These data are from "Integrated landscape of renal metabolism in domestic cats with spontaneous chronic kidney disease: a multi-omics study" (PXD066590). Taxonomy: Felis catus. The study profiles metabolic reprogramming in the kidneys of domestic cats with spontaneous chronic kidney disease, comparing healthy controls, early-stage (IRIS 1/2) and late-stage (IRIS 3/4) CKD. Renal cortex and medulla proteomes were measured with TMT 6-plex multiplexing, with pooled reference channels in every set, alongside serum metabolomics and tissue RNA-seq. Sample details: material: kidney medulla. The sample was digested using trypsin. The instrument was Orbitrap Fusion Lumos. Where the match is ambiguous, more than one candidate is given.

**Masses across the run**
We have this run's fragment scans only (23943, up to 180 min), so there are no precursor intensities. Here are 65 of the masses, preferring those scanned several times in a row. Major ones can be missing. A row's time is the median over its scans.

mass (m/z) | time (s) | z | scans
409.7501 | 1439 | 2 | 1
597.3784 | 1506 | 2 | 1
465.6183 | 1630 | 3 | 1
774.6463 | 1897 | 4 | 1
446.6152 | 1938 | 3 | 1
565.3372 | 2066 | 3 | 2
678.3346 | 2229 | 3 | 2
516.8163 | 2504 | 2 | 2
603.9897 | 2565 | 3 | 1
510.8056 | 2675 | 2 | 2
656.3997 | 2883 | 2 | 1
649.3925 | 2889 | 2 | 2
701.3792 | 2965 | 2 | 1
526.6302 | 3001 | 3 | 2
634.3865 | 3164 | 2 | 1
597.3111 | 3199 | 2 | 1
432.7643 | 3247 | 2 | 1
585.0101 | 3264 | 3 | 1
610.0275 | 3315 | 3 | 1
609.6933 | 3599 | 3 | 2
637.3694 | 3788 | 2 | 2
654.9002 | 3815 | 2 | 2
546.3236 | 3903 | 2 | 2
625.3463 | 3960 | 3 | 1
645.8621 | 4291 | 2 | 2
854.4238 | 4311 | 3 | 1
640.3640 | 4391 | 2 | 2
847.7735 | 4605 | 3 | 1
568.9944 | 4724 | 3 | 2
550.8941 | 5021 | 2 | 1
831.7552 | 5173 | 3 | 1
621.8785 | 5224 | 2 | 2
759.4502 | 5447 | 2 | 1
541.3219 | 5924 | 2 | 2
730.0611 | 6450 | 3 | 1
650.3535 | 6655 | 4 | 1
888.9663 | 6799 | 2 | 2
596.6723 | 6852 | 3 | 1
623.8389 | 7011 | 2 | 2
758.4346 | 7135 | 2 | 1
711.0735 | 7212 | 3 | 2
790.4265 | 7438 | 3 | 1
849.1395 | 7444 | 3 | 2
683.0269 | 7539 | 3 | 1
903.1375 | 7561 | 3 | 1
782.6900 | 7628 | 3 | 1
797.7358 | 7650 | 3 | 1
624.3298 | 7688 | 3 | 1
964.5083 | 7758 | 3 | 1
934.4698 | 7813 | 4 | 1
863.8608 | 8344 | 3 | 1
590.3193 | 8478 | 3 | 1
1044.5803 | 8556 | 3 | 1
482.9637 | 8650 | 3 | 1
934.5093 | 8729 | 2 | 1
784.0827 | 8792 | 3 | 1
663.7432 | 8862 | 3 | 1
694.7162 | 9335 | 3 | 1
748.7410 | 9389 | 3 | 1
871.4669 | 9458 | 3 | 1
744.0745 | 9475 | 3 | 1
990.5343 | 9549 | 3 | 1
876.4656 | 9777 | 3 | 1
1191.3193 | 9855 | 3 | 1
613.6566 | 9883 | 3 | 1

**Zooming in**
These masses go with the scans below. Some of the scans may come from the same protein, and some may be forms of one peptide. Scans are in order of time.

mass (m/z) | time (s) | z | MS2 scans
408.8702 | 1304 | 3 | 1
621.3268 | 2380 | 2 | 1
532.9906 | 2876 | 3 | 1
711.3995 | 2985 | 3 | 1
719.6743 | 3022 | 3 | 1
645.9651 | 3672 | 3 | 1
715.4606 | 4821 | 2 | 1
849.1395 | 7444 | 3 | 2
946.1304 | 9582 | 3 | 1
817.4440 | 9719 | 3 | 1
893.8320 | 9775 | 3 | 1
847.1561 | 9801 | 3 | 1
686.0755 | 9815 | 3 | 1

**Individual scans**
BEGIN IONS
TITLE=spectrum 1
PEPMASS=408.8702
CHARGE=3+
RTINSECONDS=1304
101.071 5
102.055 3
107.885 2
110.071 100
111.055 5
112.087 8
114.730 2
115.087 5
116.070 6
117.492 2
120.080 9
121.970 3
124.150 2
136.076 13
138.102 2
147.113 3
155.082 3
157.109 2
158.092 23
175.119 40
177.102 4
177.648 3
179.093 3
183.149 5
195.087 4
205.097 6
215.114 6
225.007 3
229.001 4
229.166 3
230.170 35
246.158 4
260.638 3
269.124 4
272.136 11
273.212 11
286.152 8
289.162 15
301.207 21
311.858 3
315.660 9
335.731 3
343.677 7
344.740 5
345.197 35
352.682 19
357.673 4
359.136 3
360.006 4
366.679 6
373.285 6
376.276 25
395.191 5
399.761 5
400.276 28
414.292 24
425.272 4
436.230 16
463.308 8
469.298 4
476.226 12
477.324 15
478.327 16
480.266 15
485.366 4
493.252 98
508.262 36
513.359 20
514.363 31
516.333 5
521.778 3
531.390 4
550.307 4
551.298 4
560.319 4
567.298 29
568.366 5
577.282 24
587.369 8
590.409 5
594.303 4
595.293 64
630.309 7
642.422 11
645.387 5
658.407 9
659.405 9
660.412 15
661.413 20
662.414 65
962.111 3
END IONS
Matched peaks: 110.071 immonium H | 493.252 y5 | 595.293 b3 | 175.119 y1 | 508.262 b2 | 345.197 b1 | 230.170 whole tag | 567.298 a3 | 577.282 b3-H2O | 158.092 y1-NH3 | 436.230 y4 | 480.266 a2 | 289.162 y3 | 136.076 immonium Y | 476.226 y5-NH3 | 272.136 y3-NH3 | 120.080 immonium F | 315.660 y6++ | 112.087 immonium R-NH3 | 630.309 y6 | 366.679 b4++ | 215.114 y2-NH3 | 205.097 int(GF) | 395.191 b5++ | 177.102 int(GF-CO) | 357.673 b4-H2O++ | 195.087 int(HG) | 157.109 y1-H2O
Assignment: [+229.1629]-DYSHGFGGR (near certain)
Source protein: SH3 domain-containing protein (HCLS1, A0ABI7YSE6)

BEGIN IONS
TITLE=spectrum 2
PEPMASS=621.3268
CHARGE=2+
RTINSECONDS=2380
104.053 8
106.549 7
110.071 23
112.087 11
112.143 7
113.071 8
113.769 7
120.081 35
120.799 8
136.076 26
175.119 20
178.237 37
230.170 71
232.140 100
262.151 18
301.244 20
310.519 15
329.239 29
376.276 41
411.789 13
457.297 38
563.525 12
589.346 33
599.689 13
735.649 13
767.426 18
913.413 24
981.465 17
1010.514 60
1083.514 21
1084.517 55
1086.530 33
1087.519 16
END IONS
Matched peaks: 232.140 y2 | 230.170 whole tag | 1010.514 b6 | 457.297 b2 | 120.081 immonium F | 329.239 b1 | 136.076 immonium Y | 913.413 y7 | 301.244 a1 | 175.119 y1 | 767.426 b4 | 112.087 immonium R-NH3
Assignment: [+229.1629]-VQYFQDGR (near certain)
Source protein: Low affinity immunoglobulin gamma Fc region receptor III-A (FCGR3A, Q9N2I5)

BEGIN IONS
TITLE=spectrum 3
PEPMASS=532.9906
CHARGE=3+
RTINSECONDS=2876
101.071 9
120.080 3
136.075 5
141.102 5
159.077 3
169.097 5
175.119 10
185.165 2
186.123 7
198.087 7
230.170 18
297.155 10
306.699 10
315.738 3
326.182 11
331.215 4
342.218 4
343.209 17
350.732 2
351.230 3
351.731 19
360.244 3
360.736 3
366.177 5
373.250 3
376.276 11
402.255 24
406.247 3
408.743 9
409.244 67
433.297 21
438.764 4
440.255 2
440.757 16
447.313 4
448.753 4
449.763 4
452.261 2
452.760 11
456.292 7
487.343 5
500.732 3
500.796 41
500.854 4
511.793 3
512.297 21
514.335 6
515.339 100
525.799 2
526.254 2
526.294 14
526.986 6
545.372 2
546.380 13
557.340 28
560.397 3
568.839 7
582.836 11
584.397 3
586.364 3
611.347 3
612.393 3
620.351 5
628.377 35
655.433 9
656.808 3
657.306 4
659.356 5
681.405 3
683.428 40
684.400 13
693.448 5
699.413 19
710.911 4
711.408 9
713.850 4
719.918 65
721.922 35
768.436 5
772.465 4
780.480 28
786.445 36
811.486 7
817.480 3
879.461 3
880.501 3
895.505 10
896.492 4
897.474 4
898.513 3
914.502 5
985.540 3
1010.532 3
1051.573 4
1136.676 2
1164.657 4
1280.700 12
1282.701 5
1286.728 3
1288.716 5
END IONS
Matched peaks: 409.244 b3++ | 780.480 y5 | 433.297 y2 | 351.731 b2++ | 230.170 whole tag | 526.294 b5++ | 546.380 y3 | 376.276 y1 | 582.836 b6++ | 452.760 b4++ | 895.505 y6 | 526.986 prec-H2O+++ | 693.448 y4 | 1164.657 b6 | 1051.573 b5 | 611.347 b7++ | 120.080 immonium F | 1010.532 y7 | 817.480 b3 | 1136.676 a6
Assignment: [+229.1629]-K[+229.1629]DDSFLGK[+229.1629] (near certain)
Source protein: Parvin alpha (PARVA, A0ABI7XCZ2)

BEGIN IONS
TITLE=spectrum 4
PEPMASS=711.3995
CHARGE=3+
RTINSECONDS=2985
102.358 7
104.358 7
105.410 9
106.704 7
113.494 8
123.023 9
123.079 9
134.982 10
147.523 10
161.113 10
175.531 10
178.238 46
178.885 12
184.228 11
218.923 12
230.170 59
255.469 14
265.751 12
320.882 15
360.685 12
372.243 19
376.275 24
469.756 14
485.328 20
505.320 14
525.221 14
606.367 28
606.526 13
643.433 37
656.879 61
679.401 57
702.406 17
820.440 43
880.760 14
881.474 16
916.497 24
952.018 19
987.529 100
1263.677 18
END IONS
Matched peaks: 656.879 y7++ | 230.170 whole tag | 820.440 b6 | 606.367 y3 | 916.497 y12++ | 376.275 y1 | 485.328 b3 | 372.243 b2 | 505.320 y2
Assignment: [+229.1629]-AALGYDYK[+229.1629]GETEK[+229.1629] (near certain)
Source protein: SH3 domain-containing protein (HCLS1, A0ABI7YSE6)

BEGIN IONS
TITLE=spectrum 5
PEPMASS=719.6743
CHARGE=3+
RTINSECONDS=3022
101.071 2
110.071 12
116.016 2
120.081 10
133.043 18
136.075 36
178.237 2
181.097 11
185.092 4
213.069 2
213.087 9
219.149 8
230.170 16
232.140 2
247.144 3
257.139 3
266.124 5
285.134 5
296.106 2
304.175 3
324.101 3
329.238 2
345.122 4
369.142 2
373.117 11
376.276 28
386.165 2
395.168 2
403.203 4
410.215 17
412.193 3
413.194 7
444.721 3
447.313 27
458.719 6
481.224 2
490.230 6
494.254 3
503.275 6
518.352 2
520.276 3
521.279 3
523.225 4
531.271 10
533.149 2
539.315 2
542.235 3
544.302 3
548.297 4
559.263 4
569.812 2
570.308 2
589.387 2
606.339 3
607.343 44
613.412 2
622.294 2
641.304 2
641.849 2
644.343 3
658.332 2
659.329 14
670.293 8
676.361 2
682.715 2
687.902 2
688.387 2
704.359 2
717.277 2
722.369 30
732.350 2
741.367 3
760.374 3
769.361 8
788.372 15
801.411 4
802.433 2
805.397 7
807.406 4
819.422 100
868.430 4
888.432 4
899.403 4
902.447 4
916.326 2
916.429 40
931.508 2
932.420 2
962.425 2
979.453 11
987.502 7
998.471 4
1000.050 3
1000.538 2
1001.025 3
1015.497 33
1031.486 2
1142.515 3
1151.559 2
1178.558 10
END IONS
Matched peaks: 819.422 y5 | 607.343 y3 | 916.429 b7 | 136.075 immonium Y | 1015.497 b8 | 722.369 y4 | 376.276 y1 | 447.313 y2 | 133.043 immonium C(cam) | 410.215 y5++ | 230.170 whole tag | 788.372 b6 | 659.329 b5 | 110.071 immonium H | 979.453 y6 | 373.117 int(C[+57.0215]PD) | 531.271 b4 | 120.081 immonium F | 1178.558 b9 | 213.087 int(PD) | 219.149 a2 | 987.502 a8 | 413.194 int(FHQ) | 490.230 y6++ | 503.275 a4 | 458.719 b7++ | 266.124 int(HQ) | 285.134 int(FH) | 899.403 b7-NH3 | 888.432 a7 | 523.225 int(HQEQ) | 185.092 int(PD-CO) | 998.471 b8-NH3 | 801.411 y5-H2O | 324.101 int(YC[+57.0215]) | 542.235 int(FHQE) | 304.175 y3++ | 257.139 int(FH-CO) | 247.144 b2 | 760.374 a6 | 1142.515 y7 | 481.224 y6-H2O++ | 386.165 int(QEQ) | 101.071 immonium Q | 704.359 y4-H2O | 533.149 int(C[+57.0215]PDC[+57.0215]) | 296.106 int(YC[+57.0215]-CO) | 962.425 y6-NH3 | 395.168 int(HQE)
Assignment: FVFHQEQVYC[+57.0215]PDC[+57.0215]AK[+229.1629] (near certain)
Source protein: LIM zinc-binding domain-containing protein (FHL1, A0ABI7WN21)

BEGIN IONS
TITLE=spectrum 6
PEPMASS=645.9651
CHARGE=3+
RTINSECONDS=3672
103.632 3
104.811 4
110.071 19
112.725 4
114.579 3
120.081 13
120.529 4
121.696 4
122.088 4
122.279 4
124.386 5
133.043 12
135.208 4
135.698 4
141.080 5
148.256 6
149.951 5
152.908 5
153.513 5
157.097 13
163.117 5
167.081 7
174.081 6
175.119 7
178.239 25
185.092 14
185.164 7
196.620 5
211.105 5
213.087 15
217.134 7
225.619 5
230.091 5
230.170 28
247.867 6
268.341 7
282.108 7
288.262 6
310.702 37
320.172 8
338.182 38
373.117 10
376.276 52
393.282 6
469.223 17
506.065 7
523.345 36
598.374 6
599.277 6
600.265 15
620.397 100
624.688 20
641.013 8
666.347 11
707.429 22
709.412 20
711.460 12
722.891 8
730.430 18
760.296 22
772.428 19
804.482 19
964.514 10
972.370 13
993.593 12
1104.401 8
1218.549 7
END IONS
Matched peaks: 620.397 y3 | 376.276 y1 | 338.182 b3 | 310.702 y3++ | 523.345 y2 | 230.170 whole tag | 760.296 b6 | 707.429 y4 | 110.071 immonium H | 804.482 y5 | 469.223 b4 | 213.087 int(PD) | 600.265 b5 | 185.092 int(PS) | 157.097 int(PS-CO) | 972.370 b8 | 120.081 immonium F | 133.043 immonium C(cam) | 373.117 int(C[+57.0215]PD) | 964.514 y6 | 320.172 b3-H2O | 167.081 int(PS-H2O)
Assignment: SIHMMC[+57.0215]PDC[+57.0215]PSPFK[+229.1629] (near certain)
Source protein: Cystatin fetuin-B-type domain-containing protein (FETUB, A0ABI7ZI23)

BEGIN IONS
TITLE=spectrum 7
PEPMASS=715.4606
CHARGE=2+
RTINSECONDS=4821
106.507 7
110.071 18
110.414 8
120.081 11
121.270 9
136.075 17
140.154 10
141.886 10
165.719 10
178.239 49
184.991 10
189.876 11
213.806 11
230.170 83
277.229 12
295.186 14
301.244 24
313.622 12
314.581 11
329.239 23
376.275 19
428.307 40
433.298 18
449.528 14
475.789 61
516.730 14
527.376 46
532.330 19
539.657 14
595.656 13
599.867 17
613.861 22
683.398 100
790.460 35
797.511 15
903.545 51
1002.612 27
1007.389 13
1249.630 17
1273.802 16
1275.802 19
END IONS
Matched peaks: 230.170 whole tag | 903.545 y8 | 527.376 b3 | 428.307 b2 | 790.460 y7 | 1002.612 y9 | 301.244 a1 | 329.239 b1 | 376.275 y1 | 433.298 y2
Assignment: [+229.1629]-VVVLGSGGVGK[+229.1629] (near certain)
Source protein: Ras-related protein Rap-2 (RAP2B, A0ABI7WTS1)

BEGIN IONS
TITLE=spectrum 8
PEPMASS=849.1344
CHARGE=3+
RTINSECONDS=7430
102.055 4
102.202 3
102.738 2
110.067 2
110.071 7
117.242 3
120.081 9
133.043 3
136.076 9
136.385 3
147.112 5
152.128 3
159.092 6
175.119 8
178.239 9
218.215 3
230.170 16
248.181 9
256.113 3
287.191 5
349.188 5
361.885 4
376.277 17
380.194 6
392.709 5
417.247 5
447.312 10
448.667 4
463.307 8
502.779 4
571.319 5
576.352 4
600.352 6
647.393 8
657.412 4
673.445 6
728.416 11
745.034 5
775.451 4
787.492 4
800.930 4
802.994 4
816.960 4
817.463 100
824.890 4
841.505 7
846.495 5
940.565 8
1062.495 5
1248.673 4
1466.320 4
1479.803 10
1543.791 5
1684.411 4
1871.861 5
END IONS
Matched peaks: 376.277 y1 | 230.170 whole tag | 728.416 b4 | 447.312 y2 | 647.393 y4 | 940.565 b6 | 841.505 b5 | 600.352 b3 | 846.495 y6 | 775.451 y5 | 576.352 y3 | 102.055 immonium E
Assignment: [+229.1629]-QELQIVQNSLETSAQAEAK[+229.1629] (near certain)
Source protein: Huntingtin interacting protein 1 (HIP1, A0ABI7WAI4)

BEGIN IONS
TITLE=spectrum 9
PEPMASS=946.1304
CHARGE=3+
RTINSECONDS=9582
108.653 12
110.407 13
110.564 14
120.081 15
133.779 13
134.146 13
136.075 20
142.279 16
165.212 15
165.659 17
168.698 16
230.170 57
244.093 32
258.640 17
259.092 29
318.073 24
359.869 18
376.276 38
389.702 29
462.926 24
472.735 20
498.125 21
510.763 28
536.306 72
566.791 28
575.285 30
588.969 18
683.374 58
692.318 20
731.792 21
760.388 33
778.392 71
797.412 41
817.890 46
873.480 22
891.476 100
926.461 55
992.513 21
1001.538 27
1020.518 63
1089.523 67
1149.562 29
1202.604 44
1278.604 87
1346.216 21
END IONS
Matched peaks: 891.476 b5 | 1278.604 b8 | 536.306 y2 | 778.392 b4 | 1089.523 y6 | 1020.518 b6 | 683.374 y3 | 230.170 whole tag | 926.461 y5 | 1202.604 y7 | 797.412 y4 | 376.276 y1 | 760.388 b4-H2O | 244.093 int(NE) | 259.092 int(EE) | 1149.562 b7 | 136.075 immonium Y | 120.081 immonium F
Assignment: [+229.1629]-YQQELEEEINELYENFC[+57.0215]K[+229.1629] (near certain)
Source protein: GB1/RHD3-type G domain-containing protein (ATL3, A0ABI8AGF4)

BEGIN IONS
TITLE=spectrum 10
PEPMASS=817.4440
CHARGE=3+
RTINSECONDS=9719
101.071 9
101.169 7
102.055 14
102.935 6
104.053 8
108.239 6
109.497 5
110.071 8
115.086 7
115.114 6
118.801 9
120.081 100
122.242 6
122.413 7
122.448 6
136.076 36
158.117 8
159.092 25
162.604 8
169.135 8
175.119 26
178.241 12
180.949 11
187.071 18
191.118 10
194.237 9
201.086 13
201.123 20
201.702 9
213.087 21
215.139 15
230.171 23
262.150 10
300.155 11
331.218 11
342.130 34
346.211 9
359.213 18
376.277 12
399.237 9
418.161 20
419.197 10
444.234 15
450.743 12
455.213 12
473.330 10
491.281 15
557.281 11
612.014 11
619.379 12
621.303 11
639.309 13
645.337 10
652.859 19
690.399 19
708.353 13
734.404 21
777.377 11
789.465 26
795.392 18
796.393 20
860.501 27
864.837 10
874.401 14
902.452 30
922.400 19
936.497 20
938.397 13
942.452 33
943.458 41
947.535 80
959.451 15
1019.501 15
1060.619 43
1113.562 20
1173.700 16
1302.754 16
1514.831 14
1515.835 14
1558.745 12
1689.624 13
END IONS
Matched peaks: 120.081 immonium F | 947.535 y9 | 1060.619 y10 | 342.130 int(PDE) | 860.501 y8 | 789.465 y7 | 175.119 y1 | 230.171 whole tag | 734.404 b5 | 936.497 b7 | 690.399 y6 | 1173.700 y11 | 1302.754 y12 | 1515.835 y14 isotope | 102.055 immonium E | 1514.831 y14 | 639.309 b10++ | 619.379 b4 | 455.213 int(PDEL) | 300.155 int(TTP) | 104.053 immonium M
Assignment: GGFK[+229.1629]DTTPDELLSAVMTAVLR (near certain)
Source protein: Acetyl-CoA acyltransferase 1 (ACAA1, A0ABI7WP67)

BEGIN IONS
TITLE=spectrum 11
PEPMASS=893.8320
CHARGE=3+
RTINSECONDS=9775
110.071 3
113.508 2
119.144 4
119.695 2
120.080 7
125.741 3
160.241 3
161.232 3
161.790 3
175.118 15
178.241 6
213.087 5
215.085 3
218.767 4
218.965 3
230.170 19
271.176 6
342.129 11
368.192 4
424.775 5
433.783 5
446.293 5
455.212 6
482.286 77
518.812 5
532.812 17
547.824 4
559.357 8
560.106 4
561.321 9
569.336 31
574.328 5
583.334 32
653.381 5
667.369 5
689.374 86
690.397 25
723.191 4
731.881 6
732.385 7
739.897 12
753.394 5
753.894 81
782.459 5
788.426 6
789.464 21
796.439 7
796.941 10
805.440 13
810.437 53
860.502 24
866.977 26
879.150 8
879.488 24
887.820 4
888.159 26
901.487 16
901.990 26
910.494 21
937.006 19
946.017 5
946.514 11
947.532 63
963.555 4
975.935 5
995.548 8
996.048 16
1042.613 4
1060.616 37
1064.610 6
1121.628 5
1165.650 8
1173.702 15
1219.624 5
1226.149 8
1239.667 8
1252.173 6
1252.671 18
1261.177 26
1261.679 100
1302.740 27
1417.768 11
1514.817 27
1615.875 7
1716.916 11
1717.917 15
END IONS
Relative to scan 10, the neutral mass is about 229.16 Da heavier. Recurring here: that scan's y6, y7, y8, y9, y10, y11, y12 and y14. Moved by the same mass, divided by the ion's charge: scan 10's b7 to 1165.650, b10++ to 753.894.
Matched peaks: 689.374 b9++ | 753.894 b10++ | 482.286 b5++ | 947.532 y9 | 810.437 b11++ | 1060.616 y10 | 583.334 b7++ | 1302.740 y12 | 1514.817 y14 | 901.990 b13-H2O++ isotope | 888.159 prec-NH3+++ | 866.977 b12++ | 690.397 y6 | 860.502 y8 | 789.464 y7 | 910.494 b13++ | 230.170 whole tag | 937.006 b14-H2O++ | 532.812 b6++ | 901.487 b13-H2O++ | 996.048 b15++ isotope | 175.118 y1 | 1173.702 y11 | 1717.917 y16 isotope | 342.129 int(PDE) | 1716.916 y16 | 1417.768 y13 | 995.548 b15++ | 1165.650 b7 | 559.357 y5 | 120.080 immonium F | 1615.875 y15 | 455.212 int(PDEL) | 271.176 y2-NH3 | 1064.610 b6 | 574.328 b7-H2O++ | 213.087 int(PD) | 424.775 b4++ | 946.017 b14++ | 887.820 prec-H2O+++ | 1042.613 y10-H2O
Assignment: [+229.1629]-GGFK[+229.1629]DTTPDELLSAVMTAVLR (near certain)
Source protein: Acetyl-CoA acyltransferase 1 (ACAA1, A0ABI7WP67)

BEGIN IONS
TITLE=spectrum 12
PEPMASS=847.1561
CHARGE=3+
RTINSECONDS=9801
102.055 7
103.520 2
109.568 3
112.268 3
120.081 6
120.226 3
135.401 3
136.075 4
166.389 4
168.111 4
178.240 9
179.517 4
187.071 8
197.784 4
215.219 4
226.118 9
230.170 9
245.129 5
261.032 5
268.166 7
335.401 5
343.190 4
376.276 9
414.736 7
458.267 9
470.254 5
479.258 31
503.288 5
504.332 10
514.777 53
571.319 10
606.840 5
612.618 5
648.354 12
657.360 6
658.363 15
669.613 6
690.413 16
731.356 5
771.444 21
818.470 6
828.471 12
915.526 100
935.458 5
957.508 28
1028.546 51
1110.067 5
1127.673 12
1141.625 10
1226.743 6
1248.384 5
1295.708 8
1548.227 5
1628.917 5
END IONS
Matched peaks: 915.526 y5 | 1028.546 b8 | 957.508 b7 | 771.444 b5 | 690.413 y3 | 658.363 b4 | 828.471 b6 | 1127.673 y7 | 504.332 y2 | 1141.625 b9 | 376.276 y1 | 458.267 y5++ | 230.170 whole tag | 226.118 int(PQ) | 1295.708 b11-H2O | 187.071 int(AD) | 102.055 immonium E | 818.470 y4 | 1226.743 y8
Assignment: [+229.1629]-EIADLGEALATVVIPQWQK[+229.1629] (near certain)
Source protein: Alanine--tRNA ligase (AARS1, A0ABI7WAV0)

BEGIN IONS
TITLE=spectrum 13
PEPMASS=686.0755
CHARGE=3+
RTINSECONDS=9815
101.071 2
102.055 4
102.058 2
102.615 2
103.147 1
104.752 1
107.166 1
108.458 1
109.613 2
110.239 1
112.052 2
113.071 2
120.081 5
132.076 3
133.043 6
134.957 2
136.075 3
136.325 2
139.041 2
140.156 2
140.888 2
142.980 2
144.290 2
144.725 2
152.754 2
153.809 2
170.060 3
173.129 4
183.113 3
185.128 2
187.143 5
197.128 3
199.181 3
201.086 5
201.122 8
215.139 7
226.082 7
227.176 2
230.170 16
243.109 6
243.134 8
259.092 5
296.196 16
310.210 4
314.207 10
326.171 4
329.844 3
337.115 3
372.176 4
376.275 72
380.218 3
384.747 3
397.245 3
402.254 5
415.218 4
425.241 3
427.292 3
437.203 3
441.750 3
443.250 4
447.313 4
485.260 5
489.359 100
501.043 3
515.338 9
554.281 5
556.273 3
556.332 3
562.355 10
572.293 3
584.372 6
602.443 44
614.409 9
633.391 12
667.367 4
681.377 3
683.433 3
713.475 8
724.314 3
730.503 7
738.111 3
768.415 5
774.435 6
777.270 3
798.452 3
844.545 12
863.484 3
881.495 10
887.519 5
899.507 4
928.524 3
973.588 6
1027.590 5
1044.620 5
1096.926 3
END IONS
Matched peaks: 489.359 y2 | 376.275 y1 | 602.443 y3 | 296.196 b3-H2O | 230.170 whole tag | 844.545 y5 | 881.495 b8-H2O | 314.207 b3 | 243.134 int(LE) | 201.122 b2 | 713.475 y4-NH3 | 215.139 int(LT) | 730.503 y4 | 973.588 y6 | 243.109 int(NQ) | 485.260 int(LLEE) | 201.086 int(AE) | 1044.620 y7 | 259.092 int(EE) | 187.143 int(LT-CO) | 1027.590 y7-NH3 | 443.250 int(SLLE) | 102.055 immonium E | 667.367 b6-H2O | 899.507 b8 | 415.218 int(TLAE) | 173.129 a2 | 372.176 int(LEE) | 199.181 int(LL-CO) | 183.113 b2-H2O | 197.128 int(LT-H2O) | 427.292 b4 | 556.332 b5 | 185.128 int(LA) | 227.176 int(LL) | 101.071 immonium Q
Assignment: LSLLEELTLAENQLLK[+229.1629] (near certain)
Source protein: Mimecan (OGN, A0ABI7X2D5)

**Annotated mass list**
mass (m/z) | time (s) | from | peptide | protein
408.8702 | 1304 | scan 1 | [+229.1629]-DYSHGFGGR | HCLS1
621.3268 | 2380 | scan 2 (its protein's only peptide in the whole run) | [+229.1629]-VQYFQDGR | FCGR3A (rests on one peptide)
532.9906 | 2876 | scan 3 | [+229.1629]-K[+229.1629]DDSFLGK[+229.1629] | PARVA
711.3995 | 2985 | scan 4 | [+229.1629]-AALGYDYK[+229.1629]GETEK[+229.1629] | HCLS1
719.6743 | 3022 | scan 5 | FVFHQEQVYC[+57.0215]PDC[+57.0215]AK[+229.1629] | FHL1
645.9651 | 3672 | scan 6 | SIHMMC[+57.0215]PDC[+57.0215]PSPFK[+229.1629] | FETUB
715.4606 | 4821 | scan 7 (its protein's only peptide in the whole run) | [+229.1629]-VVVLGSGGVGK[+229.1629] | RAP2B (rests on one peptide)
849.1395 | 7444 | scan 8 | [+229.1629]-QELQIVQNSLETSAQAEAK[+229.1629] | HIP1
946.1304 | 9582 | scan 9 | [+229.1629]-YQQELEEEINELYENFC[+57.0215]K[+229.1629] | ATL3
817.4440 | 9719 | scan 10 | GGFK[+229.1629]DTTPDELLSAVMTAVLR | ACAA1
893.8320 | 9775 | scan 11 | [+229.1629]-GGFK[+229.1629]DTTPDELLSAVMTAVLR | ACAA1
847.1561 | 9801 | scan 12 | [+229.1629]-EIADLGEALATVVIPQWQK[+229.1629] | AARS1
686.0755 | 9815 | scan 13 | LSLLEELTLAENQLLK[+229.1629] | OGN

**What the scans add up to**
- Scans 1 and 4: 2 peptides of SH3 domain-containing protein (HCLS1, A0ABI7YSE6). These scans cover residues 152-160 and 171-183 of its 494 residues.